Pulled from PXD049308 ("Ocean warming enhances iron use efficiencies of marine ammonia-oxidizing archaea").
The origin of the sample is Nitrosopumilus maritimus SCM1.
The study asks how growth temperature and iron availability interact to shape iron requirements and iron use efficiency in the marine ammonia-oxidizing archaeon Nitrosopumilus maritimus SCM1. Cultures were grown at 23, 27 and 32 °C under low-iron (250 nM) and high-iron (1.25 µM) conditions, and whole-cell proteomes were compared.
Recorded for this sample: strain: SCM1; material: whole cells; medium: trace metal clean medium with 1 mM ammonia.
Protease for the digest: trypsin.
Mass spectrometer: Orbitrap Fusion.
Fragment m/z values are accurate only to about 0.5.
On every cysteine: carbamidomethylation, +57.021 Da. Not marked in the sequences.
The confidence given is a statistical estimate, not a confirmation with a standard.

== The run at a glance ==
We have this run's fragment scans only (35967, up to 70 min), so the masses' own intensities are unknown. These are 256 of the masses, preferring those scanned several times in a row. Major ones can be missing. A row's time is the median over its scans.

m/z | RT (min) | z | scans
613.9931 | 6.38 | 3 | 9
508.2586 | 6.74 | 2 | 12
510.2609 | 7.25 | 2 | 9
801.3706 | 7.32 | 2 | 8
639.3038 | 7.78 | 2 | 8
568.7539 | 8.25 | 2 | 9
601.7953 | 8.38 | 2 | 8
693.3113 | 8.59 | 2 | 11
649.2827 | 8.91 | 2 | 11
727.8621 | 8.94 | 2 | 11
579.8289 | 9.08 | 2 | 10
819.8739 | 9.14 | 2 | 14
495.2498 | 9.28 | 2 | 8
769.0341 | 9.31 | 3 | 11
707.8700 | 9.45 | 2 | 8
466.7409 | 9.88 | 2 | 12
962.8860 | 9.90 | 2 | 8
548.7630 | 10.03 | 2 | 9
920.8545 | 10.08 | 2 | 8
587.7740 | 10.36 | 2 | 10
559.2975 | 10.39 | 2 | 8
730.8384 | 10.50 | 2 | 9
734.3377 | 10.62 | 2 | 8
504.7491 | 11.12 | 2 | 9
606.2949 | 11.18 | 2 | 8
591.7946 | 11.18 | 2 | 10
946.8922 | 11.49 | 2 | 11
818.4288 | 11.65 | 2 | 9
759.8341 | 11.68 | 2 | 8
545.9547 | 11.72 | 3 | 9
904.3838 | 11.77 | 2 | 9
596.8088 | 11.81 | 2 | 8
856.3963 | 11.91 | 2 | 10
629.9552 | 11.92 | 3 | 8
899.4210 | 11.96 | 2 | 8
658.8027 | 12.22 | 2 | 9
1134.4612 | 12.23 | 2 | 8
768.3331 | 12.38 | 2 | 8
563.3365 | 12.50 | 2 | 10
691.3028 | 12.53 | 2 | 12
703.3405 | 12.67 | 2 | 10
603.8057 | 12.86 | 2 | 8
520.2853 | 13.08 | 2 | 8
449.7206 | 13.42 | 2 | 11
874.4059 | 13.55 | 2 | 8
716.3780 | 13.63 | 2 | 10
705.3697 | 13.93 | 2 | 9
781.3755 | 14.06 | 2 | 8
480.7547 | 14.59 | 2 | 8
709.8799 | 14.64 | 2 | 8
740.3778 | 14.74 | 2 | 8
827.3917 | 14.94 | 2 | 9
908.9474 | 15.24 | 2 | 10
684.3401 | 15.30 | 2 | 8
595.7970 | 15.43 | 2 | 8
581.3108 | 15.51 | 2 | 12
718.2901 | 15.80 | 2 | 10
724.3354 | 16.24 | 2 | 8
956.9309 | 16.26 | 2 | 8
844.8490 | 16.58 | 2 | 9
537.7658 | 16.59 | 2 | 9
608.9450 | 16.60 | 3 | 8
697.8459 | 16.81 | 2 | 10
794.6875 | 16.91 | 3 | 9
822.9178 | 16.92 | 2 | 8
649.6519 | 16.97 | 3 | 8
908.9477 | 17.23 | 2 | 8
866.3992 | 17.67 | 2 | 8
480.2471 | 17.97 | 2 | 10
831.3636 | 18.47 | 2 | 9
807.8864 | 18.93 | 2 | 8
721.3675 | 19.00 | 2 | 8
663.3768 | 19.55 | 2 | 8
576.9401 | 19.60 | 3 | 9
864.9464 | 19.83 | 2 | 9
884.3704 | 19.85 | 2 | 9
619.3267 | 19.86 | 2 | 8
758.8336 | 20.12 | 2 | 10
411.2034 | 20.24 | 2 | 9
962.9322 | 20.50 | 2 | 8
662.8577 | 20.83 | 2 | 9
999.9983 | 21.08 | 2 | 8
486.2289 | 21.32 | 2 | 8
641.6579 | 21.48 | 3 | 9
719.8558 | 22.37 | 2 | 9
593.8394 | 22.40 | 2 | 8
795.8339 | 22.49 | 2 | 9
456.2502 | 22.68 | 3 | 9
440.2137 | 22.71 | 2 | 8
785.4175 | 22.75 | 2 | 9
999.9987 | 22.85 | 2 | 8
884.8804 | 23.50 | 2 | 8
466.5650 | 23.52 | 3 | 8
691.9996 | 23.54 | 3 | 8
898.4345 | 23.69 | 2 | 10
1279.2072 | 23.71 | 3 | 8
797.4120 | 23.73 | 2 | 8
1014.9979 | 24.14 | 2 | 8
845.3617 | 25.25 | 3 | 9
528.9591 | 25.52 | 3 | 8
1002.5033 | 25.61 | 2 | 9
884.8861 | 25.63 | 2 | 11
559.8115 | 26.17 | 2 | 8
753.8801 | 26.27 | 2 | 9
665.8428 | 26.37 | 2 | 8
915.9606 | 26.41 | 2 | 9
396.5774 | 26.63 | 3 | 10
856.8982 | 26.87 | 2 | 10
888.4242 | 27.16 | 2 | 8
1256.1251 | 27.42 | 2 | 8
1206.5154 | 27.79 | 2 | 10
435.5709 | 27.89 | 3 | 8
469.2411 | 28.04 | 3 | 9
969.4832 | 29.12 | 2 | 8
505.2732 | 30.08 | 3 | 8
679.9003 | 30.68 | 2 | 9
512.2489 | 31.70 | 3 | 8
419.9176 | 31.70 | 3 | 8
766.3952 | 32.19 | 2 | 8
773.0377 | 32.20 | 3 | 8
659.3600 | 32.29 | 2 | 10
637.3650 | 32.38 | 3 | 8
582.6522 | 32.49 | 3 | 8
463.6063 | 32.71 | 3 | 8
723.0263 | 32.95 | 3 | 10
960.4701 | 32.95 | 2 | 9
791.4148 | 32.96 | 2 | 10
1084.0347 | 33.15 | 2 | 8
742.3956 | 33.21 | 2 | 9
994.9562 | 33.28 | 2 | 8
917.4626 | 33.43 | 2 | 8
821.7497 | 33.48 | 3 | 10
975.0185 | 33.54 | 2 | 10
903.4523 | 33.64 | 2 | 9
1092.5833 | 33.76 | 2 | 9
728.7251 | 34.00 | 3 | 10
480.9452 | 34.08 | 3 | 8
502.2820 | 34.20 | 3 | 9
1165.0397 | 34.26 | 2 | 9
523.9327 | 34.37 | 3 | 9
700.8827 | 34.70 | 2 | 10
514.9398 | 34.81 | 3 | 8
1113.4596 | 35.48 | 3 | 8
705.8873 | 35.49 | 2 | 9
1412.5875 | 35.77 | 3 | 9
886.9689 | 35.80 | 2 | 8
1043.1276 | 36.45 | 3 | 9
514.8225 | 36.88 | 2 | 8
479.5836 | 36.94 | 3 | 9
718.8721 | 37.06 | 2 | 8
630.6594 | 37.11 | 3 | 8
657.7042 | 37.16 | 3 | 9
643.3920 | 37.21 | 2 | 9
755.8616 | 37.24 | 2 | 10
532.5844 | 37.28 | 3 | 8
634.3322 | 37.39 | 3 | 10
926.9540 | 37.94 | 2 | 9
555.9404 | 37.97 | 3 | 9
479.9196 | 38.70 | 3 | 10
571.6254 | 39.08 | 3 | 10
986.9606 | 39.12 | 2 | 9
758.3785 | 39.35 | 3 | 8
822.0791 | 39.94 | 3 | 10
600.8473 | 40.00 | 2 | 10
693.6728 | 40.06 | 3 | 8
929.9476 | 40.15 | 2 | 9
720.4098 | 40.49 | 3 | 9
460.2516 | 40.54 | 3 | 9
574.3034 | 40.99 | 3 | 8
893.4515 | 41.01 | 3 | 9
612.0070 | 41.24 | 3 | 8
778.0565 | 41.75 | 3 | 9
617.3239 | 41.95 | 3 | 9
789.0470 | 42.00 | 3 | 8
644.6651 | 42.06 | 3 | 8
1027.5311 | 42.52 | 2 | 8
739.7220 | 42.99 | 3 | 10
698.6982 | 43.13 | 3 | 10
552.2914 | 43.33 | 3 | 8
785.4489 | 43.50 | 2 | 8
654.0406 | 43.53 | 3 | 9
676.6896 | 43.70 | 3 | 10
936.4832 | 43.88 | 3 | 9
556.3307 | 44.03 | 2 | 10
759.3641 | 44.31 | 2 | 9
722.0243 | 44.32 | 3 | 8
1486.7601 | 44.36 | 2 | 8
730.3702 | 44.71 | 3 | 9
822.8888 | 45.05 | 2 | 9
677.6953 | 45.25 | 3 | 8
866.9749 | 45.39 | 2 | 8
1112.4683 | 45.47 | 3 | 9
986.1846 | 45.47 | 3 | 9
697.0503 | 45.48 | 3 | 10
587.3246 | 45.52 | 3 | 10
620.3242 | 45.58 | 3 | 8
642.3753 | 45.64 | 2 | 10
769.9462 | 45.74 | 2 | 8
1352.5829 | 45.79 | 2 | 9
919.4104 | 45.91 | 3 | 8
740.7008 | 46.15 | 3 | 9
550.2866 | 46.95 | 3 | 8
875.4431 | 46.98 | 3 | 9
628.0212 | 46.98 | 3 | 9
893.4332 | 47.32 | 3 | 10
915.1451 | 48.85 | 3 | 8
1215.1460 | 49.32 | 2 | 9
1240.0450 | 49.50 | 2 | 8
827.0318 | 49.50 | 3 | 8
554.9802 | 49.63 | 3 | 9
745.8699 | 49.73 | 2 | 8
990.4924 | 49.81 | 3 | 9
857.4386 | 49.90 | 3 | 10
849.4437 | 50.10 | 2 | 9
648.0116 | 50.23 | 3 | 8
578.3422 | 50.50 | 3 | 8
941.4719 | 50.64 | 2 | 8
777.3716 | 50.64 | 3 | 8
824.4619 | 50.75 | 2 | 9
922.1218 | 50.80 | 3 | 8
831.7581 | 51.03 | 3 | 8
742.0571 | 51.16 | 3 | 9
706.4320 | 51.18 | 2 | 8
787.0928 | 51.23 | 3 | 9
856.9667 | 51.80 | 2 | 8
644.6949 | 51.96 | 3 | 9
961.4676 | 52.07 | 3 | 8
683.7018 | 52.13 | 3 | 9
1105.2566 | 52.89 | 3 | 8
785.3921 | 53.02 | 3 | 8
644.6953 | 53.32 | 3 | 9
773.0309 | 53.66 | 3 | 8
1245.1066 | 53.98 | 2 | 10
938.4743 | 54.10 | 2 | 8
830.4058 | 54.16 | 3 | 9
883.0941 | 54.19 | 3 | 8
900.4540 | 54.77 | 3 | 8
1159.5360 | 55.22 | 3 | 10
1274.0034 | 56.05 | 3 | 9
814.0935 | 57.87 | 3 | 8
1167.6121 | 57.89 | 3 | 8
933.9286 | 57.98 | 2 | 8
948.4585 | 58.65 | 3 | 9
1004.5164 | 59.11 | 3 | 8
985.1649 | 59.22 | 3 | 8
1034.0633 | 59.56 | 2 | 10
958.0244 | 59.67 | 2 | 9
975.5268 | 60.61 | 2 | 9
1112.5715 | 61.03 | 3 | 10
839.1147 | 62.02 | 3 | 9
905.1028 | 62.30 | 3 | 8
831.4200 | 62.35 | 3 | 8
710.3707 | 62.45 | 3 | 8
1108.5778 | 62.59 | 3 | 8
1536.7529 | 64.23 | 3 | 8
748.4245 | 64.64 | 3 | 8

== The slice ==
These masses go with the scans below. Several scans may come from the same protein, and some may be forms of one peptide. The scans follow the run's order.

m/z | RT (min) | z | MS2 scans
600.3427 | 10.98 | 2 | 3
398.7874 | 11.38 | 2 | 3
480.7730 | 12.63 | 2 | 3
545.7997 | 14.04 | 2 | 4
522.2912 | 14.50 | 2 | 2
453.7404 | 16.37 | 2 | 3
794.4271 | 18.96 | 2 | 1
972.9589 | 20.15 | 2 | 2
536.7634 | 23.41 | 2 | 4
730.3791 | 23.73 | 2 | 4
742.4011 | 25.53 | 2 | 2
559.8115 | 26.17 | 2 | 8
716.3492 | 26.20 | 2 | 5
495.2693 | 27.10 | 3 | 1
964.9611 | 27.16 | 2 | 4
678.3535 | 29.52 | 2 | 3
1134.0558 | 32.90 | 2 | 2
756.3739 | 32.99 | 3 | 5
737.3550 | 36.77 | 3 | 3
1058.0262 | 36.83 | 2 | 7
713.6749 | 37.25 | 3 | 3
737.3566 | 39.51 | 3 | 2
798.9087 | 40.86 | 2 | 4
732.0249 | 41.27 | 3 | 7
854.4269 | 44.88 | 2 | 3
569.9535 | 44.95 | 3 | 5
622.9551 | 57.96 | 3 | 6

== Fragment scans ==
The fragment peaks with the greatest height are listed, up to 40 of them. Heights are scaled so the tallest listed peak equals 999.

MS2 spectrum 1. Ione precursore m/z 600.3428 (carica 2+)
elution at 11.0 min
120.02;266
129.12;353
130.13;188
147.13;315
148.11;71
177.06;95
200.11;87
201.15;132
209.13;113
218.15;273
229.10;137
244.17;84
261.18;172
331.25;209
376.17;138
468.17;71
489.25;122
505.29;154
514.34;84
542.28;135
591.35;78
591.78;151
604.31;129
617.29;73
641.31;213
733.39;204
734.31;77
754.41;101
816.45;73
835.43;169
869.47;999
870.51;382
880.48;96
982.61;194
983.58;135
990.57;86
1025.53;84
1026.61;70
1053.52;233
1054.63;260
Fragment assignments:
147.13: y1 +K
218.15: y2 +A
331.25: y3 +I
542.28: b4
641.31: b5 +V
754.41: b6 +I
869.47: b7 +D
982.61: b8 +I
1053.52: b9 +A
200.11: y2-18
201.15: y2-17
1025.53: y9-18
514.34: a4
129.12: a1 or y1-18
591.35: precursor-18^2+
870.51: b7 M+1
983.58: b8 M+1
ID: REQQVIDIAK
Confidence: 99%
Source protein: 4-hydroxybutyrate--CoA ligase [ADP-forming] (Nmar_0206, A9A1Y1)

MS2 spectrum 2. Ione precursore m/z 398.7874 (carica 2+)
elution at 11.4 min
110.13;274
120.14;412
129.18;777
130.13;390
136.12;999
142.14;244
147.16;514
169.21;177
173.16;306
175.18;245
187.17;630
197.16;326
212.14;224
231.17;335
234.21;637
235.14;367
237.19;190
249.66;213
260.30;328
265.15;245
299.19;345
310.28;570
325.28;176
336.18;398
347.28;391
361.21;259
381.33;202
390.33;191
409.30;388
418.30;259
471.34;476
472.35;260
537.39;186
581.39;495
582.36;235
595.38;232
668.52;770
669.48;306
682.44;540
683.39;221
Fragment assignments:
147.16: y1 +K
260.30: y2 +L
668.52: y6
325.28: b3 +KPV
537.39: b5 +LV
129.18: y1-18
669.48: y6 M+1
ID: KPVLVLK
Confidence: 90%
Source protein: 4-hydroxybutyrate--CoA ligase [ADP-forming] (Nmar_0206, A9A1Y1)

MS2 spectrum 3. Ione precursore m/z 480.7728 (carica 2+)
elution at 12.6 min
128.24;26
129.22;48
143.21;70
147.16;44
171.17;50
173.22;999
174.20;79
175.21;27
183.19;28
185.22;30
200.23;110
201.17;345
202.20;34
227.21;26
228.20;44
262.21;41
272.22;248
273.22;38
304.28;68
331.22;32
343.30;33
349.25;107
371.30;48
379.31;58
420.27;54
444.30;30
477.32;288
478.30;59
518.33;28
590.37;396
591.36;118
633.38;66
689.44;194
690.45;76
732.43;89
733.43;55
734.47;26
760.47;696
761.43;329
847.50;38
Fragment assignments:
147.16: y1 +K
262.21: y2 +D
349.25: y3 +S
420.27: y4 +A
477.32: y5 +G
590.37: y6 +I
689.44: y7 +V
760.47: y8 +A
201.17: b2 +SI
272.22: b3 +A
371.30: b4 +V
129.22: y1-18
331.22: y3-18
183.19: b2-18
173.22: a2
343.30: a4
478.30: y5 M+1
591.36: y6 M+1
690.45: y7 M+1
761.43: y8 M+1
ID: SIAVIGASDK
Confidence: 99%
Source protein: 4-hydroxybutyrate--CoA ligase [ADP-forming] (Nmar_0206, A9A1Y1)

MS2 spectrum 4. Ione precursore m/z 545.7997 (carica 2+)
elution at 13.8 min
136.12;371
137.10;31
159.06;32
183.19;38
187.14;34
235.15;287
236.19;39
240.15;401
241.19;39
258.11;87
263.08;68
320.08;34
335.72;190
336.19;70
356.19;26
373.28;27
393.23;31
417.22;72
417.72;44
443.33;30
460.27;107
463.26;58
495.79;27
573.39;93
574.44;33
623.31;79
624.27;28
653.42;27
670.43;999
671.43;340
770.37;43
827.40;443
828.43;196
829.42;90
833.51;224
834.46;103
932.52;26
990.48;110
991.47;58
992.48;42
Fragment assignments:
373.28: y3 +PTR
460.27: y4 +S
573.39: y5 +I
670.43: y6 +P
335.72: y6^2+
833.51: y7 +Y
417.22: y7^2+
932.52: y8 +V
159.06: b2 +GT
258.11: b3 +V
356.19: y3-17
443.33: y4-17
653.42: y6-17
240.15: b3-18
393.23: a4
136.12: Y immonium
574.44: y5 M+1
671.43: y6 M+1
834.46: y7 M+1
ID: GTVYPISPTR
Confidence: 99%
Source protein: 4-hydroxybutyrate--CoA ligase [ADP-forming] (Nmar_0206, A9A1Y1)

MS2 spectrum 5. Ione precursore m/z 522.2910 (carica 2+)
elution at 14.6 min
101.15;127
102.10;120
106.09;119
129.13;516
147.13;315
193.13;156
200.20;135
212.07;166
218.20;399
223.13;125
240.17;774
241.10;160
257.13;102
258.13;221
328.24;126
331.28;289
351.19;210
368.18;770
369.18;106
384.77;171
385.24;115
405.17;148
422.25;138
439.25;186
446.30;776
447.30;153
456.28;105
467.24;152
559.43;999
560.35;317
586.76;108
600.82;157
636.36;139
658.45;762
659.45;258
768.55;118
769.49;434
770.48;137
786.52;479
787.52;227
Relative to scan 1, the neutral mass is about 156.10 Da lighter. Shared peaks include scan 1's y1, y2 and y3.
Fragment assignments:
147.13: y1 +K
218.20: y2 +A
331.28: y3 +I
446.30: y4 +D
559.43: y5 +I
658.45: y6 +V
786.52: y7 +Q
258.13: b2 +EQ
129.13: y1-18
200.20: y2-18
768.55: y7-18
769.49: y7-17
240.17: b2-18
368.18: b3-18
467.24: b4-18
447.30: y4 M+1
560.35: y5 M+1
659.45: y6 M+1
770.48: y7-17 M+1
787.52: y7 M+1
ID: EQQVIDIAK
Confidence: 99%
Source protein: 4-hydroxybutyrate--CoA ligase [ADP-forming] (Nmar_0206, A9A1Y1)

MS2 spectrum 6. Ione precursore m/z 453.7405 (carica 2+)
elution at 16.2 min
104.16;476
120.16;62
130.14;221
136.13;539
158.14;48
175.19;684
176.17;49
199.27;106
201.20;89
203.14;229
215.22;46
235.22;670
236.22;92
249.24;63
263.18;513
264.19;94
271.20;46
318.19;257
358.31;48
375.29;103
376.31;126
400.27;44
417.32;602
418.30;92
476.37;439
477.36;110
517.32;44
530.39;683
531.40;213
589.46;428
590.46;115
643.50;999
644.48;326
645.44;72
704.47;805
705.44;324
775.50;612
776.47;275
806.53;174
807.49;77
Fragment assignments:
375.29: y3 +SIR
476.37: y4 +T
589.46: y5 +I
704.47: y6 +D
775.50: y7 +A
203.14: b2 +MA
318.19: b3 +D
158.14: y1-17
271.20: y2-17
358.31: y3-17
175.19: y1 or a2
477.36: y4 M+1
590.46: y5 M+1
705.44: y6 M+1
776.47: y7 M+1
ID: MADITSIR
Confidence: 99%
Source protein: 4-hydroxybutyrate--CoA ligase [ADP-forming] (Nmar_0206, A9A1Y1)

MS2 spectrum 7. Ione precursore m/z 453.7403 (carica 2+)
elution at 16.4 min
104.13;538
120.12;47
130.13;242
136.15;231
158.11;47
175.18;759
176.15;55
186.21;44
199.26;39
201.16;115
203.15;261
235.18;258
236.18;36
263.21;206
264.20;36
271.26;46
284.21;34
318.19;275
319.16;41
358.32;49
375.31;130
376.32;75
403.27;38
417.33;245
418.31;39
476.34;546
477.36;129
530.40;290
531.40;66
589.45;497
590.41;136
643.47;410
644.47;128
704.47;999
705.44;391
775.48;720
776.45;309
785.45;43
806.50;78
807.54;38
Same precursor as scan 6 and at about the same time. Shared peaks include that scan's b2, b3, y3, y4, y5, y6 and y7.
Fragment assignments:
375.31: y3 +SIR
476.34: y4 +T
589.45: y5 +I
704.47: y6 +D
775.48: y7 +A
203.15: b2 +MA
318.19: b3 +D
158.11: y1-17
271.26: y2-17
358.32: y3-17
403.27: a4
175.18: y1 or a2
477.36: y4 M+1
590.41: y5 M+1
705.44: y6 M+1
776.45: y7 M+1
ID: MADITSIR
Confidence: 99%
Source protein: 4-hydroxybutyrate--CoA ligase [ADP-forming] (Nmar_0206, A9A1Y1)

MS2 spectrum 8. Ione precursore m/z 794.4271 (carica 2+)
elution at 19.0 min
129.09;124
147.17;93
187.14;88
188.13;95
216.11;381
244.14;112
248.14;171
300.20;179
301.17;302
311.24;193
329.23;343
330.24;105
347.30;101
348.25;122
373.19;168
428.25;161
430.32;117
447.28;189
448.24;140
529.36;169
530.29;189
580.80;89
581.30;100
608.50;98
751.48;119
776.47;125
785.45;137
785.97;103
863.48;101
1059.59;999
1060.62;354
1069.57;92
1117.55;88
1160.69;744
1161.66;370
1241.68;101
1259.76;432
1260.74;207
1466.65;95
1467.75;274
Fragment assignments:
147.17: y1 +K
863.48: y7
1059.59: y9 +PV
530.29: y9^2+
1160.69: y10 +T
581.30: y10^2+
1259.76: y11 +V
216.11: b2 +NT
329.23: b3 +L
428.25: b4 +V
529.36: b5 +T
129.09: y1-18
1241.68: y11-18
311.24: b3-18
608.50: b6-18
188.13: a2
301.17: a3
785.45: precursor-18^2+
1060.62: y9 M+1
1161.66: y10 M+1
1260.74: y11 M+1
ID: NTLVTPVLEECGKK
Confidence: 90%
Source protein: 4-hydroxybutyrate--CoA ligase [ADP-forming] (Nmar_0206, A9A1Y1)

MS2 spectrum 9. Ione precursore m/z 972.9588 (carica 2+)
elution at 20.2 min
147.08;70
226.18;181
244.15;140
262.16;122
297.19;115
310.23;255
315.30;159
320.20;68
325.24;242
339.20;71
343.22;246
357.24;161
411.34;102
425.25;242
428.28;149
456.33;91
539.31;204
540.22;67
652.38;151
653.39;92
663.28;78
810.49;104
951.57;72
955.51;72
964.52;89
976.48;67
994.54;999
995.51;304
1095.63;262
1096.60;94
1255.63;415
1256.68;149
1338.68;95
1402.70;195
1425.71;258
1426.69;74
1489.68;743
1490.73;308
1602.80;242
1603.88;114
Fragment assignments:
147.08: y1 +K
262.16: y2 +D
425.25: y3 +Y
539.31: y4 +N
652.38: y5 +L
810.49: y7 +GT
994.54: y9 +PS
1095.63: y10 +T
1255.63: y11 +C
1402.70: y12 +M[Oxidation]
1489.68: y13 +S
1602.80: y14 +I
244.15: b3 +VGS
343.22: b4 +V
456.33: b5 +I
951.57: b9
976.48: y9-18
226.18: b3-18
325.24: b4-18
315.30: a4
428.28: a5
540.22: y4 M+1
995.51: y9 M+1
1096.60: y10 M+1
1256.68: y11 M+1
1490.73: y13 M+1
1603.88: y14 M+1
ID: VGSVISM[Oxidation]CTPSGTLNYDK
Confidence: 99%
Source protein: 4-hydroxybutyrate--CoA ligase [ADP-forming] (Nmar_0206, A9A1Y1)

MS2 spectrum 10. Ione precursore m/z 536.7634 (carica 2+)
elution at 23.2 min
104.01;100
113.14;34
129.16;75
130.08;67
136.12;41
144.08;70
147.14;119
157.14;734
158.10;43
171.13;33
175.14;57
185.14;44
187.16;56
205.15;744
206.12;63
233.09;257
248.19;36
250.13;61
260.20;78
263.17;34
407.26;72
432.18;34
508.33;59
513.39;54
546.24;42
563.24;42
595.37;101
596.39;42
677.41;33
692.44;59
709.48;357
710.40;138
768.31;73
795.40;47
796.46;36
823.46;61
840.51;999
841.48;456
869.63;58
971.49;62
Fragment assignments:
147.14: y1 +K
260.20: y2 +L
407.26: y3 +F
508.33: y4 +T
595.37: y5 +S
709.48: y6 +N
840.51: y7 +M
971.49: y8 +M
233.09: b2 +TM
129.16: y1-18
692.44: y6-17
823.46: y7-17
795.40: b7-18
205.15: a2
104.01: M immonium
596.39: y5 M+1
710.40: y6 M+1
841.48: y7 M+1
ID: TMMNSTFLK
Confidence: 99%
Source protein: 4-hydroxybutyrate--CoA ligase [ADP-forming] (Nmar_0206, A9A1Y1)

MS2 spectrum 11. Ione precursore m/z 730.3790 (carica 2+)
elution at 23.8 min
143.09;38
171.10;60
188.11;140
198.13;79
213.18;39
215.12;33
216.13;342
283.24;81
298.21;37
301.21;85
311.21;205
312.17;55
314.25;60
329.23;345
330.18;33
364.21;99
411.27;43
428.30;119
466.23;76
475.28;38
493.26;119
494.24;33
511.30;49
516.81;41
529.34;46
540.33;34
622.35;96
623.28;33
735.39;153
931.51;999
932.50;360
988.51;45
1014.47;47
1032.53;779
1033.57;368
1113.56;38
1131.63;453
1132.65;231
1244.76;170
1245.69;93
Relative to scan 8, this peptide measures about 128.10 Da lighter. Recurring here: scan 8's b2, b3, b4 and b5. Moved by the same mass, divided by the ion's charge: scan 8's y7 to 735.39 (y6 here), y9 to 931.51 (y8 here), y9^2+ to 466.23 (y8^2+ here), y10 to 1032.53 (y9 here), y10^2+ to 516.81 (y9^2+ here).
Fragment assignments:
364.21: y3 +CGK
493.26: y4 +E
622.35: y5 +E
735.39: y6 +L
931.51: y8 +PV
466.23: y8^2+
1032.53: y9 +T
516.81: y9^2+
1131.63: y10 +V
1244.76: y11 +L
216.13: b2 +NT
329.23: b3 +L
428.30: b4 +V
529.34: b5 +T
475.28: y4-18
1014.47: y9-18
1113.56: y10-18
198.13: b2-18
311.21: b3-18
411.27: b4-17
511.30: b5-18
188.11: a2
301.21: a3
494.24: y4 M+1
623.28: y5 M+1
932.50: y8 M+1
1033.57: y9 M+1
1132.65: y10 M+1
1245.69: y11 M+1
ID: NTLVTPVLEECGK
Confidence: 99%
Source protein: 4-hydroxybutyrate--CoA ligase [ADP-forming] (Nmar_0206, A9A1Y1)

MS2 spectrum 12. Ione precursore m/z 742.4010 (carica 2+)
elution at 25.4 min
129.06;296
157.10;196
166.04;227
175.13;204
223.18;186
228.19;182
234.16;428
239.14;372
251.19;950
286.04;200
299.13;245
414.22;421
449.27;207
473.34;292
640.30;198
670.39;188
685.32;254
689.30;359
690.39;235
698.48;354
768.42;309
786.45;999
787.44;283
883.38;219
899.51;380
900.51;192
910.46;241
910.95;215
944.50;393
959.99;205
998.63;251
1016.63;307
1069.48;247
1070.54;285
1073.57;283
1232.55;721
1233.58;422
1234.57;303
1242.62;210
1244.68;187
Fragment assignments:
175.13: y1 +R
689.30: y6
786.45: y7 +P
899.51: y8 +I
998.63: y9 +V
1242.62: y11 +DE
698.48: b6
157.10: y1-18
787.44: y7 M+1
900.51: y8 M+1
ID: KIDEVIPPWGSSR
Confidence: 99%
Source protein: 4-hydroxybutyrate--CoA ligase [ADP-forming] (Nmar_0206, A9A1Y1)

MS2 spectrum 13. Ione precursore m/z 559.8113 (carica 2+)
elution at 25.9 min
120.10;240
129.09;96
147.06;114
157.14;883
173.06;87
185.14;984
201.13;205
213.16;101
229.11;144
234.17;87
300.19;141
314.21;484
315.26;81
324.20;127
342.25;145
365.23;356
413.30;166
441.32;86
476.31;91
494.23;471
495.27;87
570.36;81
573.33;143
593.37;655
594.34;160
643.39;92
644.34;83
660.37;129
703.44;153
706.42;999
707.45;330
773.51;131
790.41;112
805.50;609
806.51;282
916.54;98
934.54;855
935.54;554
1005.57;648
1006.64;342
Fragment assignments:
147.06: y1 +K
234.17: y2 +S
365.23: y3 +M
494.23: y4 +E
593.37: y5 +V
706.42: y6 +I
805.50: y7 +V
934.54: y8 +E
1005.57: y9 +A
185.14: b2 +LA
314.21: b3 +E
413.30: b4 +V
129.09: y1-18
476.31: y4-18
916.54: y8-18
157.14: a2
495.27: y4 M+1
594.34: y5 M+1
707.45: y6 M+1
806.51: y7 M+1
935.54: y8 M+1
1006.64: y9 M+1
ID: LAEVIVEMSK
Confidence: 99%
Source protein: 4-hydroxybutyrate--CoA ligase [ADP-forming] (Nmar_0206, A9A1Y1)

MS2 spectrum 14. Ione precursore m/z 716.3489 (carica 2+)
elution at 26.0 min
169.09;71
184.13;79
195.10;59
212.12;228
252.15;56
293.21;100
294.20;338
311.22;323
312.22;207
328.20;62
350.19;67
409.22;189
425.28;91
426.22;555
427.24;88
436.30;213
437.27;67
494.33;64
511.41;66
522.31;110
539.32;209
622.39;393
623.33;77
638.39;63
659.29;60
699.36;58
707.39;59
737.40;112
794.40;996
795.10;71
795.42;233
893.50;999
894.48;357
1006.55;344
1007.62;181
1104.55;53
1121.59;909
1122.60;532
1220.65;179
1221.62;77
Fragment assignments:
436.30: y3 +FNR
622.39: y5 +AD
737.40: y6 +D
794.40: y7 +G
893.50: y8 +V
1006.55: y9 +I
1121.59: y10 +D
1220.65: y11 +V
659.29: y12^2+ +P
212.12: b2 +NP
311.22: b3 +V
426.22: b4 +D
539.32: b5 +I
638.39: b6 +V
1104.55: y10-17
195.10: b2-17
293.21: b3-18
294.20: b3-17
409.22: b4-17
522.31: b5-17
184.13: a2
511.41: a5
707.39: precursor-18^2+
427.24: b4 M+1
437.27: y3 M+1
623.33: y5 M+1
894.48: y8 M+1
1007.62: y9 M+1
1122.60: y10 M+1
1221.62: y11 M+1
ID: NPVDIVGDADFNR
Confidence: 99%
Source protein: 4-hydroxybutyrate--CoA ligase [ADP-forming] (Nmar_0206, A9A1Y1)

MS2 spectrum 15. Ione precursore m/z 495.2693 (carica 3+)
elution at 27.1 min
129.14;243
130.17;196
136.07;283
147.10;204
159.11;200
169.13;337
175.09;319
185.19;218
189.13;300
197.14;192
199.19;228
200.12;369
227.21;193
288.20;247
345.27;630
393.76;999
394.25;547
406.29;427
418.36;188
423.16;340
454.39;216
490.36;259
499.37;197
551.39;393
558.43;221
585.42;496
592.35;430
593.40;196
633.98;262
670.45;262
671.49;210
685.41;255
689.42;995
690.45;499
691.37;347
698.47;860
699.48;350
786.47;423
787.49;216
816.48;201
Same neutral mass as scan 12, at another charge, but 2 min later. Recurring here: scan 12's b6, y1, y6 and y7.
Fragment assignments:
175.09: y1 +R
406.29: y4 +GSS
592.35: y5 +W
689.42: y6 +P
345.27: y6^2+
786.47: y7 +P
393.76: y7^2+
585.42: b5
698.47: b6 +I
159.11: W immonium
593.40: y5 M+1
690.45: y6 M+1
699.48: b6 M+1
787.49: y7 M+1
ID: KIDEVIPPWGSSR
Confidence: 99%
Source protein: 4-hydroxybutyrate--CoA ligase [ADP-forming] (Nmar_0206, A9A1Y1)

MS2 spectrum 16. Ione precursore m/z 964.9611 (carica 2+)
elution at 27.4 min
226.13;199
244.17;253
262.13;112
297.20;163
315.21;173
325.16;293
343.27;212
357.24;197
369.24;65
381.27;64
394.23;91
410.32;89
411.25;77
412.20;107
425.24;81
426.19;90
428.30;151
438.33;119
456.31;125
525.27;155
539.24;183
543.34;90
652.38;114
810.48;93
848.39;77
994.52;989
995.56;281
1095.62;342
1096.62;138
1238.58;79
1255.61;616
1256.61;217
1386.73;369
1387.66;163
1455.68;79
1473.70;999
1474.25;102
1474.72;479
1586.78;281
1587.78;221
Against scan 9, the neutral mass is about 16.00 Da lighter. Shared peaks include scan 9's y2, y3, y4, y5, y7, y9, y10 and y11. Shifted by that mass: that scan's y12 to 1386.73, y13 to 1473.70, y14 to 1586.78.
Fragment assignments:
262.13: y2 +DK
425.24: y3 +Y
539.24: y4 +N
652.38: y5 +L
810.48: y7 +GT
994.52: y9 +PS
1095.62: y10 +T
1255.61: y11 +C
1386.73: y12 +M
1473.70: y13 +S
1586.78: y14 +I
244.17: b3 +VGS
343.27: b4 +V
456.31: b5 +I
543.34: b6 +S
1238.58: y11-17
1455.68: y13-18
226.13: b3-18
325.16: b4-18
438.33: b5-18
525.27: b6-18
315.21: a4
428.30: a5
995.56: y9 M+1
1096.62: y10 M+1
1256.61: y11 M+1
1387.66: y12 M+1
1587.78: y14 M+1
ID: VGSVISMCTPSGTLNYDK
Confidence: 99%
Source protein: 4-hydroxybutyrate--CoA ligase [ADP-forming] (Nmar_0206, A9A1Y1)

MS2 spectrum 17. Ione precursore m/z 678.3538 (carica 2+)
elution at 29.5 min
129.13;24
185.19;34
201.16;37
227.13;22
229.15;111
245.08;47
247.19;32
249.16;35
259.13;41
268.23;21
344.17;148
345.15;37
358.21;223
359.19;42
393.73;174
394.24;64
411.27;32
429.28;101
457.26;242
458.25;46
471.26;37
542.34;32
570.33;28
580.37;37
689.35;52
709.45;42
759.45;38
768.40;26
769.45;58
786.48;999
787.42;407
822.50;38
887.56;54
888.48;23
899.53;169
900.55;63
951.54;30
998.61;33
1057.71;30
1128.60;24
Relative to scan 15, the neutral mass is about 128.09 Da lighter. Shared peaks include scan 15's y6, y7 and y7^2+. Moved by the same mass: scan 15's b5 to 457.26 (b4 here), b6 to 570.33 (b5 here).
Fragment assignments:
689.35: y6
786.48: y7 +P
393.73: y7^2+
899.53: y8 +I
998.61: y9 +V
229.15: b2 +ID
358.21: b3 +E
457.26: b4 +V
570.33: b5 +I
245.08: y2-17
768.40: y7-18
769.45: y7-17
201.16: a2
429.28: a4
542.34: a5
359.19: b3 M+1
458.25: b4 M+1
787.42: y7 M+1
900.55: y8 M+1
ID: IDEVIPPWGSSR
Confidence: 90%
Source protein: 4-hydroxybutyrate--CoA ligase [ADP-forming] (Nmar_0206, A9A1Y1)

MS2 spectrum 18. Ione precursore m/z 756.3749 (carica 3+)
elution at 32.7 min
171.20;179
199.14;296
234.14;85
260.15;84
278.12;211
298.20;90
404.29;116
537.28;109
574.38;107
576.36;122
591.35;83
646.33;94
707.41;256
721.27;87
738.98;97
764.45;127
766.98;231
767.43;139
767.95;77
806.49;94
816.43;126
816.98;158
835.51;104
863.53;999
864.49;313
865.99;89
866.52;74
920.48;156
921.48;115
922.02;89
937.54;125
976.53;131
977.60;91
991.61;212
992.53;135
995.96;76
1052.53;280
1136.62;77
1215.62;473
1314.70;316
Fragment assignments:
234.14: y2 +SK
576.36: y5 +NLD
707.41: y6 +M
806.49: y7 +V
976.53: y9 +LG
1136.62: y10 +C
865.99: y16^2+
537.28: b4
764.45: b6 +QV
920.48: b8 +VG
646.33: b11^2+ +PNC
835.51: a7
863.53: y8 or b7
921.48: b8 M+1
977.60: y9 M+1
ID: KYNMQVVGPNCLGVMNLDSK
Confidence: 99%
Source protein: 4-hydroxybutyrate--CoA ligase [ADP-forming] (Nmar_0206, A9A1Y1)

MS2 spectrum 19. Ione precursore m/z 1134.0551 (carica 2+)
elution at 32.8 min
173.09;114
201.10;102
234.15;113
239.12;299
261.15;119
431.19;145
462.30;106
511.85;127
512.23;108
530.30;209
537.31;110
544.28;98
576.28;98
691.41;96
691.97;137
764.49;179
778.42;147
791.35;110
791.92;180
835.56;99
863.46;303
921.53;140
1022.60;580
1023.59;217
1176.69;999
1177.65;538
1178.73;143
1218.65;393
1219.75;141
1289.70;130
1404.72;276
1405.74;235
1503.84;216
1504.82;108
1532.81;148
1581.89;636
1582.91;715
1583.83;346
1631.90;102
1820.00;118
The same neutral mass as scan 18, at another charge and at about the same time. The peaks in common include scan 18's b4, b6, y2 and y5.
Fragment assignments:
234.15: y2 +SK
462.30: y4 +LD
576.28: y5 +N
1503.84: y14
537.31: b4
764.49: b6 +QV
835.56: a7
1532.81: a14
863.46: y8 or b7
1404.72: y13 or b12
1504.82: y14 M+1
ID: KYNMQVVGPNCLGVMNLDSK
Confidence: 90%
Source protein: 4-hydroxybutyrate--CoA ligase [ADP-forming] (Nmar_0206, A9A1Y1)

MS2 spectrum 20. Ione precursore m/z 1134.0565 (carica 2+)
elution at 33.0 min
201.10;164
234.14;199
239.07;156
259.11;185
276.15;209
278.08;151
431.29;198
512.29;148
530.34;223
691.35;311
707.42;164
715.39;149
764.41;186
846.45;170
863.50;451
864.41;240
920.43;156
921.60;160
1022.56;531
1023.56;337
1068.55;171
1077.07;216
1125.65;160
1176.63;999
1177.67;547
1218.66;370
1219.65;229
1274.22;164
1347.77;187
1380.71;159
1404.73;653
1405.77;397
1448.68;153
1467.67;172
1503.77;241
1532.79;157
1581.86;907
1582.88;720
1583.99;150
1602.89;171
Same precursor as scan 19 and at about the same time. Shared peaks include that scan's b6, y2 and y14.
Fragment assignments:
234.14: y2 +SK
707.42: y6
1347.77: y12
1404.73: y13 +G
1503.77: y14 +V
1602.89: y15 +V
764.41: b6
920.43: b8 +VG
1532.79: a14
846.45: b7-17 or y8-17
863.50: y8 or b7
1405.77: y13 M+1
ID: KYNMQVVGPNCLGVMNLDSK
Confidence: 90%
Source protein: 4-hydroxybutyrate--CoA ligase [ADP-forming] (Nmar_0206, A9A1Y1)

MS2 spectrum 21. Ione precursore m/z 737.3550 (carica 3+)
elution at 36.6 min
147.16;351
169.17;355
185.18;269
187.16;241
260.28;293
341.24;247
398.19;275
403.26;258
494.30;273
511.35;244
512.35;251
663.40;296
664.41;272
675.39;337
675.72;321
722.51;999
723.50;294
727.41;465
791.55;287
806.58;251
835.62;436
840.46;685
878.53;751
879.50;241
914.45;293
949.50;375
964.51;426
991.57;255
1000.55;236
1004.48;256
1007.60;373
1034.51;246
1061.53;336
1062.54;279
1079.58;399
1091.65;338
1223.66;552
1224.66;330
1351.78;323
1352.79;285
Fragment assignments:
147.16: y1 +K
260.28: y2 +L
187.16: y3^2+ +L
722.51: y6 +YDA
835.62: y7 +I
964.51: y8 +E
1079.58: y9 +D
1223.66: y11 +GS
806.58: y15^2+
1034.51: y19^2+
727.41: b8
840.46: b9 +L
494.30: b10^2+ +M[Oxidation]
723.50: y6 M+1
1224.66: y11 M+1
ID: AAMSHTGALM[Oxidation]GSDEIYDALLK
Confidence: 99%
Source protein: 4-hydroxybutyrate--CoA ligase [ADP-forming] (Nmar_0206, A9A1Y1)

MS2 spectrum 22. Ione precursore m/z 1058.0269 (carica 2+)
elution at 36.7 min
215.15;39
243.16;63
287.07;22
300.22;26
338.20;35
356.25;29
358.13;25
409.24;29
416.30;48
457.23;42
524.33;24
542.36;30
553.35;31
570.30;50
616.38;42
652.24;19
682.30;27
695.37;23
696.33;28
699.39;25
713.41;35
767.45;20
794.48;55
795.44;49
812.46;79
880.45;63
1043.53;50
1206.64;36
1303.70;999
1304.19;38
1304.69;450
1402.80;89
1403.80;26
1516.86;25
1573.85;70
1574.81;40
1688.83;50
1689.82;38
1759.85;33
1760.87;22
Fragment assignments:
416.30: y4
616.38: y6 +AE
880.45: y8 +TY
1043.53: y9 +Y
1206.64: y10 +Y
1303.70: y11 +P
1402.80: y12 +V
1516.86: y13 +N
1573.85: y14 +G
1688.83: y15 +D
1759.85: y16 +A
243.16: b2 +EI
356.25: b3 +L
542.36: b5 +AD
713.41: b7 +GN
812.46: b8 +V
338.20: b3-18
409.24: b4-18
524.33: b5-18
695.37: b7-18
696.33: b7-17
794.48: b8-18
215.15: a2
1403.80: y12 M+1
1574.81: y14 M+1
1689.82: y15 M+1
1760.87: y16 M+1
ID: EILADGNVPYYTYAEGAIR
Confidence: 99%
Source protein: 4-hydroxybutyrate--CoA ligase [ADP-forming] (Nmar_0206, A9A1Y1)

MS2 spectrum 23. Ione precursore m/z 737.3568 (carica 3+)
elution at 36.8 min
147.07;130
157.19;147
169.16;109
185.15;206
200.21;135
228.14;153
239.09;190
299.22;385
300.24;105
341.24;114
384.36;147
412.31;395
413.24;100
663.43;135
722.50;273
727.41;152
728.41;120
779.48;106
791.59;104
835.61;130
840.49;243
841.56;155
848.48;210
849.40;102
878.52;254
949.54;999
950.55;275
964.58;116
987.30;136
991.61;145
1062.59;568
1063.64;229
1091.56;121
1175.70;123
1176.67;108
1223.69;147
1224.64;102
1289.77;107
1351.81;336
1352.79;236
Same precursor as scan 21 and at about the same time. Shared peaks include scan 21's b8, b9, y1, y6, y7, y8 and y11.
Fragment assignments:
147.07: y1 +K
722.50: y6
835.61: y7 +I
964.58: y8 +E
1223.69: y11 +GSD
727.41: b8
840.49: b9 +L
1062.59: y9-17
841.56: b9 M+1
1063.64: y9-17 M+1
1224.64: y11 M+1
ID: AAMSHTGALM[Oxidation]GSDEIYDALLK
Confidence: 90%
Source protein: 4-hydroxybutyrate--CoA ligase [ADP-forming] (Nmar_0206, A9A1Y1)

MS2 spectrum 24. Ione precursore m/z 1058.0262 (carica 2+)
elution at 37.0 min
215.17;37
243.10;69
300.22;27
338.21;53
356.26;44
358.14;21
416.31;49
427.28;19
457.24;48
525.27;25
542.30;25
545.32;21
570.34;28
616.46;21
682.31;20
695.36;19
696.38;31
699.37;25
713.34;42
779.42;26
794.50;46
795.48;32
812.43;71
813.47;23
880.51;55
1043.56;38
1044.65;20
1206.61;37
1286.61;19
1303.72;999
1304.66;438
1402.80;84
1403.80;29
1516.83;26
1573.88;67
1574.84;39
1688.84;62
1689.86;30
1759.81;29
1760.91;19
The same precursor as scan 22 and at about the same time. Shared peaks include scan 22's y9, y10, y11, y12, y13, y14, y15 and y16.
Fragment assignments:
416.31: y4
545.32: y5 +E
616.46: y6 +A
779.42: y7 +Y
880.51: y8 +T
1043.56: y9 +Y
1206.61: y10 +Y
1303.72: y11 +P
1402.80: y12 +V
1516.83: y13 +N
1573.88: y14 +G
1688.84: y15 +D
1759.81: y16 +A
243.10: b2 +EI
356.26: b3 +L
427.28: b4 +A
542.30: b5 +D
713.34: b7 +GN
812.43: b8 +V
1286.61: y11-17
338.21: b3-18
525.27: b5-17
695.36: b7-18
696.38: b7-17
794.50: b8-18
215.17: a2
813.47: b8 M+1
1304.66: y11 M+1
1403.80: y12 M+1
1574.84: y14 M+1
1689.86: y15 M+1
1760.91: y16 M+1
ID: EILADGNVPYYTYAEGAIR
Confidence: 99%
Source protein: 4-hydroxybutyrate--CoA ligase [ADP-forming] (Nmar_0206, A9A1Y1)

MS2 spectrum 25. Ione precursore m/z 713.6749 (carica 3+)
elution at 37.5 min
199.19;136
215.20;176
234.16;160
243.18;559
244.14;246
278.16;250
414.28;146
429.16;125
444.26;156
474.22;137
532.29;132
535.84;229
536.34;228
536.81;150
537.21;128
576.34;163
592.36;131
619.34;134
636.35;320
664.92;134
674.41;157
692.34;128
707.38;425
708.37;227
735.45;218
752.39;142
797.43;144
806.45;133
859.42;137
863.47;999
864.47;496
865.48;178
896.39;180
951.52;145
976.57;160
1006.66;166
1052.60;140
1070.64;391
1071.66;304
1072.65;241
Relative to scan 19, the neutral mass is about 128.09 Da lighter. Shared peaks include scan 19's y2 and y5. Shifted by that mass: scan 19's b6 to 636.35 (b5 here).
Fragment assignments:
234.16: y2 +SK
576.34: y5 +NLD
707.38: y6 +M
806.45: y7 +V
863.47: y8 +G
976.57: y9 +L
674.41: y12^2+ +PNC
752.39: y14^2+ +VG
278.16: b2 +YN
636.35: b5 +MQV
735.45: b6 +V
444.26: y4-18
619.34: b5-17
708.37: y6 M+1
864.47: y8 M+1
ID: YNMQVVGPNCLGVMNLDSK
Confidence: 99%
Source protein: 4-hydroxybutyrate--CoA ligase [ADP-forming] (Nmar_0206, A9A1Y1)

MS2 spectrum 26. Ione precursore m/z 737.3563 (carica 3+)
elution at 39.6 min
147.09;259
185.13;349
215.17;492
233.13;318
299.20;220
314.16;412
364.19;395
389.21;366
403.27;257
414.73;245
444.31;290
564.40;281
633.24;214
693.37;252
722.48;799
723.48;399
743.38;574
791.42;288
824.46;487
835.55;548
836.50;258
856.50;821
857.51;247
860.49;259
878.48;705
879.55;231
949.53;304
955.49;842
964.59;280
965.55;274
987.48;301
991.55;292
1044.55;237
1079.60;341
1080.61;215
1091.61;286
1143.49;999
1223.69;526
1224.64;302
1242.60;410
The same precursor as scan 23, but 3 min later. A modification may sit on another residue here, which would move the fragments between the two sites. The peaks in common include scan 23's y1, y6, y7, y8 and y11.
Fragment assignments:
147.09: y1 +K
444.31: y4 +ALL
722.48: y6 +YD
835.55: y7 +I
964.59: y8 +E
1079.60: y9 +D
1223.69: y11 +GS
743.38: b8
856.50: b9 +L
987.48: b10 +M
1044.55: b11 +G
299.20: b6-18^2+
723.48: y6 M+1
836.50: y7 M+1
857.51: b9 M+1
1080.61: y9 M+1
1224.64: y11 M+1
ID: AAM[Oxidation]SHTGALMGSDEIYDALLK
Confidence: 98%
Source protein: 4-hydroxybutyrate--CoA ligase [ADP-forming] (Nmar_0206, A9A1Y1)

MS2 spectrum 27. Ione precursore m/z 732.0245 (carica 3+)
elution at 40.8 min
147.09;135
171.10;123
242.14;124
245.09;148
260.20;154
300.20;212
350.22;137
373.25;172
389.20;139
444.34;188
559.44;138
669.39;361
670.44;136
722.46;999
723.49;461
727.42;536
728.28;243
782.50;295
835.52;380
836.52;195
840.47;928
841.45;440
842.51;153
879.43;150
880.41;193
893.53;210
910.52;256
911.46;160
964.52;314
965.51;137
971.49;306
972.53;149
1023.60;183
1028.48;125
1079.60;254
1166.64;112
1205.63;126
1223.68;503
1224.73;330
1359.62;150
Against scan 21, the neutral mass is about 15.99 Da lighter. Shared peaks include scan 21's b9, y1, y2, y6, y7, y8, y9 and y11.
Fragment assignments:
147.09: y1 +K
260.20: y2 +L
373.25: y3 +L
444.34: y4 +A
559.44: y5 +D
722.46: y6 +Y
835.52: y7 +I
964.52: y8 +E
1079.60: y9 +D
1166.64: y10 +S
1223.68: y11 +G
300.20: b6^2+
727.42: b8 +GA
840.47: b9 +L
971.49: b10 +M
1028.48: b11 +G
1359.62: b14 +SDE
242.14: y2-18
1205.63: y11-18
723.49: y6 M+1
728.28: b8 M+1
836.52: y7 M+1
841.45: b9 M+1
965.51: y8 M+1
972.53: b10 M+1
1224.73: y11 M+1
ID: AAMSHTGALMGSDEIYDALLK
Confidence: 99%
Source protein: 4-hydroxybutyrate--CoA ligase [ADP-forming] (Nmar_0206, A9A1Y1)

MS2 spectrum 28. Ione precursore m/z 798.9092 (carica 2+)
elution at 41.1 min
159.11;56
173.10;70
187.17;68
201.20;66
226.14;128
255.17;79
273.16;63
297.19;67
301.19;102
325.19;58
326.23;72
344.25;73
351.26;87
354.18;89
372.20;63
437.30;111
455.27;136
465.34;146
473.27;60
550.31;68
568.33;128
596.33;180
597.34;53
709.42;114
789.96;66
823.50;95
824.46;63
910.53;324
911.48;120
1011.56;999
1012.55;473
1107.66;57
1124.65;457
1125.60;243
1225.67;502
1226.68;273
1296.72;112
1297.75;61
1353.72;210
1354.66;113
Fragment assignments:
351.26: y3 +GFK
465.34: y4 +N
596.33: y5 +M
709.42: y6 +I
823.50: y7 +N
910.53: y8 +S
1011.56: y9 +T
1124.65: y10 +I
1225.67: y11 +T
1296.72: y12 +A
1353.72: y13 +G
301.19: b4
372.20: b5 +A
473.27: b6 +T
1107.66: y10-17
226.14: b3-18
354.18: b5-18
455.27: b6-18
568.33: b7-18
273.16: a4
344.25: a5
789.96: precursor-18^2+
597.34: y5 M+1
824.46: y7 M+1
911.48: y8 M+1
1012.55: y9 M+1
1125.60: y10 M+1
1226.68: y11 M+1
1297.75: y12 M+1
1354.66: y13 M+1
ID: GSVGATITSNIMNGFK
Confidence: 99%
Source protein: 4-hydroxybutyrate--CoA ligase [ADP-forming] (Nmar_0206, A9A1Y1)

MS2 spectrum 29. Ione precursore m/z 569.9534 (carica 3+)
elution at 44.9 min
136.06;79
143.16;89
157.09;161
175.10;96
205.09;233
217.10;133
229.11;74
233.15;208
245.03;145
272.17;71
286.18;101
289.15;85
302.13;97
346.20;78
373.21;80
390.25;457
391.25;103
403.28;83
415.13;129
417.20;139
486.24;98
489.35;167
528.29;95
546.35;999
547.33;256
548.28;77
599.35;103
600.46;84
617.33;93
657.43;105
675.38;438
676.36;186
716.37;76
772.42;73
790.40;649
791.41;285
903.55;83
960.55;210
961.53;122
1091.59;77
Fragment assignments:
175.10: y1 +R
289.15: y2 +N
390.25: y3 +T
489.35: y4 +V
546.35: y5 +G
675.38: y6 +E
790.40: y7 +D
903.55: y8 +L
960.55: y9 +G
1091.59: y10 +M
233.15: b2 +TM
346.20: b3 +L
417.20: b4 +A
617.33: b6 +SL
403.28: b8^2+ +MG
157.09: y1-18
272.17: y2-17
373.21: y3-17
528.29: y5-18
657.43: y6-18
772.42: y7-18
486.24: b5-18
599.35: b6-18
205.09: a2
391.25: y3 M+1
547.33: y5 M+1
676.36: y6 M+1
791.41: y7 M+1
961.53: y9 M+1
ID: TMLASLMGLDEGVTNR
Confidence: 99%
Source protein: 4-hydroxybutyrate--CoA ligase [ADP-forming] (Nmar_0206, A9A1Y1)

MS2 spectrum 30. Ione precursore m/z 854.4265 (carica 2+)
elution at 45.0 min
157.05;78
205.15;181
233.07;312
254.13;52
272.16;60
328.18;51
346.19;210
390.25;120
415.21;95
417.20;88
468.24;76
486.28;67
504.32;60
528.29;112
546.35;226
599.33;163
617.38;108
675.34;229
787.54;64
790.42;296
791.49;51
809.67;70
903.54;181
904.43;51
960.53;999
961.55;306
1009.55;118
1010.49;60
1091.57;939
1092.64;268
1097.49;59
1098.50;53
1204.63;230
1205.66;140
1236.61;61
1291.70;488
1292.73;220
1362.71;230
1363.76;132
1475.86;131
The same neutral mass as scan 29, at another charge and at about the same time. Shared peaks include scan 29's b6, y3, y5, y6, y7, y8, y9 and y10.
Fragment assignments:
390.25: y3 +TNR
546.35: y5 +GV
675.34: y6 +E
790.42: y7 +D
903.54: y8 +L
960.53: y9 +G
1091.57: y10 +M
1204.63: y11 +L
1291.70: y12 +S
1362.71: y13 +A
1475.86: y14 +L
233.07: b2 +TM
346.19: b3 +L
417.20: b4 +A
504.32: b5 +S
617.38: b6 +L
157.05: y1-18
272.16: y2-17
528.29: y5-18
328.18: b3-18
486.28: b5-18
599.33: b6-18
787.54: b8-18
205.15: a2
791.49: y7 M+1
904.43: y8 M+1
961.55: y9 M+1
1092.64: y10 M+1
1205.66: y11 M+1
1292.73: y12 M+1
1363.76: y13 M+1
ID: TMLASLMGLDEGVTNR
Confidence: 99%
Source protein: 4-hydroxybutyrate--CoA ligase [ADP-forming] (Nmar_0206, A9A1Y1)

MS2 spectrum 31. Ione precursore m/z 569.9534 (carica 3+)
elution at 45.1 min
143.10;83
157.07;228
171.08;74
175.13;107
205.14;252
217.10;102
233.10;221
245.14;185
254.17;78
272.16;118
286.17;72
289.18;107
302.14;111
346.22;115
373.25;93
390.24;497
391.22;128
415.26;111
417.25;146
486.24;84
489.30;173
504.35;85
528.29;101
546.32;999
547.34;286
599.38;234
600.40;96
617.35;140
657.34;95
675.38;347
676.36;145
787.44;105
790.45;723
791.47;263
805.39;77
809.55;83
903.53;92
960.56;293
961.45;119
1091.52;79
The same precursor as scan 29 and at about the same time. Shared peaks include that scan's y3, y4, y5, y6, y7, y8, y9 and y10.
Fragment assignments:
175.13: y1 +R
289.18: y2 +N
390.24: y3 +T
489.30: y4 +V
245.14: y4^2+
546.32: y5 +G
675.38: y6 +E
790.45: y7 +D
903.53: y8 +L
960.56: y9 +G
1091.52: y10 +M
233.10: b2 +TM
346.22: b3 +L
417.25: b4 +A
504.35: b5 +S
617.35: b6 +L
805.39: b8 +MG
157.07: y1-18
272.16: y2-17
373.25: y3-17
528.29: y5-18
657.34: y6-18
486.24: b5-18
599.38: b6-18
787.44: b8-18
205.14: a2
391.22: y3 M+1
547.34: y5 M+1
600.40: b6-18 M+1
676.36: y6 M+1
791.47: y7 M+1
961.45: y9 M+1
ID: TMLASLMGLDEGVTNR
Confidence: 99%
Source protein: 4-hydroxybutyrate--CoA ligase [ADP-forming] (Nmar_0206, A9A1Y1)

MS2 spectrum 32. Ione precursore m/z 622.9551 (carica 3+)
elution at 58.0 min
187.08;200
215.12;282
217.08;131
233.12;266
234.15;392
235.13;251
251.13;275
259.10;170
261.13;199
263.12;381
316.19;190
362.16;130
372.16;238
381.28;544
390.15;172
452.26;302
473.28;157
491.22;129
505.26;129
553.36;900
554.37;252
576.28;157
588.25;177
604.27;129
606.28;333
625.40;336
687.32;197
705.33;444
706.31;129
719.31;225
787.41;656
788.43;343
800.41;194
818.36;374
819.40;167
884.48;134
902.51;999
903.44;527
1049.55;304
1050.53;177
Fragment assignments:
234.15: y2 +SK
381.28: y3 +F
452.26: y4 +A
553.36: y5 +T
787.41: y7 +YA
902.51: y8 +D
1049.55: y9 +F
215.12: b2 +VD
316.19: b3 +T
576.28: b5 +ME
705.33: b6 +E
818.36: b7 +L
217.08: y2-17
687.32: b6-18
800.41: b7-18
187.08: a2
884.48: y15^2+ or y8-18
554.37: y5 M+1
706.31: b6 M+1
788.43: y7 M+1
819.40: b7 M+1
903.44: y8 M+1
1050.53: y9 M+1
ID: VDTMEELFDYATAFSK
Confidence: 99%
Source protein: 4-hydroxybutyrate--CoA ligase [ADP-forming] (Nmar_0206, A9A1Y1)

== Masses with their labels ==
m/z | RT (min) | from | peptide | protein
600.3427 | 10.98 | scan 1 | REQQVIDIAK | Nmar_0206
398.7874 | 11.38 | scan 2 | KPVLVLK | Nmar_0206
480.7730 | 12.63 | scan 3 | SIAVIGASDK | Nmar_0206
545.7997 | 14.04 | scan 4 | GTVYPISPTR | Nmar_0206
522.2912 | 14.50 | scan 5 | EQQVIDIAK | Nmar_0206
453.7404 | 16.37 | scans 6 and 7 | MADITSIR | Nmar_0206
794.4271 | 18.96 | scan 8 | NTLVTPVLEECGKK | Nmar_0206
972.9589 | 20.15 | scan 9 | VGSVISM[Oxidation]CTPSGTLNYDK | Nmar_0206
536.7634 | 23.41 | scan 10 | TMMNSTFLK | Nmar_0206
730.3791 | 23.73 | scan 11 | NTLVTPVLEECGK | Nmar_0206
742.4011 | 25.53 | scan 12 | KIDEVIPPWGSSR | Nmar_0206
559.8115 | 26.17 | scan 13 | LAEVIVEMSK | Nmar_0206
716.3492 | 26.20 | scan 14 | NPVDIVGDADFNR | Nmar_0206
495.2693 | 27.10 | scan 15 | KIDEVIPPWGSSR | Nmar_0206
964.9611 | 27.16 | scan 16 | VGSVISMCTPSGTLNYDK | Nmar_0206
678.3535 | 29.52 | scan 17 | IDEVIPPWGSSR | Nmar_0206
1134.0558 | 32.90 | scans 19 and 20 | KYNMQVVGPNCLGVMNLDSK | Nmar_0206
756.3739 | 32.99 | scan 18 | KYNMQVVGPNCLGVMNLDSK | Nmar_0206
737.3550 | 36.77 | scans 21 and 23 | AAMSHTGALM[Oxidation]GSDEIYDALLK | Nmar_0206
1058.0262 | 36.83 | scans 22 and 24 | EILADGNVPYYTYAEGAIR | Nmar_0206
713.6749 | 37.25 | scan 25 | YNMQVVGPNCLGVMNLDSK | Nmar_0206
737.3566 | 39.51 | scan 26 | AAM[Oxidation]SHTGALMGSDEIYDALLK | Nmar_0206
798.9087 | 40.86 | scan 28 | GSVGATITSNIMNGFK | Nmar_0206
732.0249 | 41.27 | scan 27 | AAMSHTGALMGSDEIYDALLK | Nmar_0206
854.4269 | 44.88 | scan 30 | TMLASLMGLDEGVTNR | Nmar_0206
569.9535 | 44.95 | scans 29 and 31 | TMLASLMGLDEGVTNR | Nmar_0206
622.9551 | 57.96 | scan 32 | VDTMEELFDYATAFSK | Nmar_0206

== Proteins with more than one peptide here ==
- Scans 1, 2, 3, 4, 5, 6, 7, 8, 9, 10, 11, 12, 13, 14, 15, 16, 17, 18, 19, 20, 21, 22, 23, 24, 25, 26, 27, 28, 29, 30, 31 and 32: 21 peptides of 4-hydroxybutyrate--CoA ligase [ADP-forming] (Nmar_0206, A9A1Y1). These scans cover residues 11-20, 22-47, 75-88, 110-148, 236-242, 252-272, 279-294, 327-334, 336-361, 375-402 and 407-441 of its 698 residues.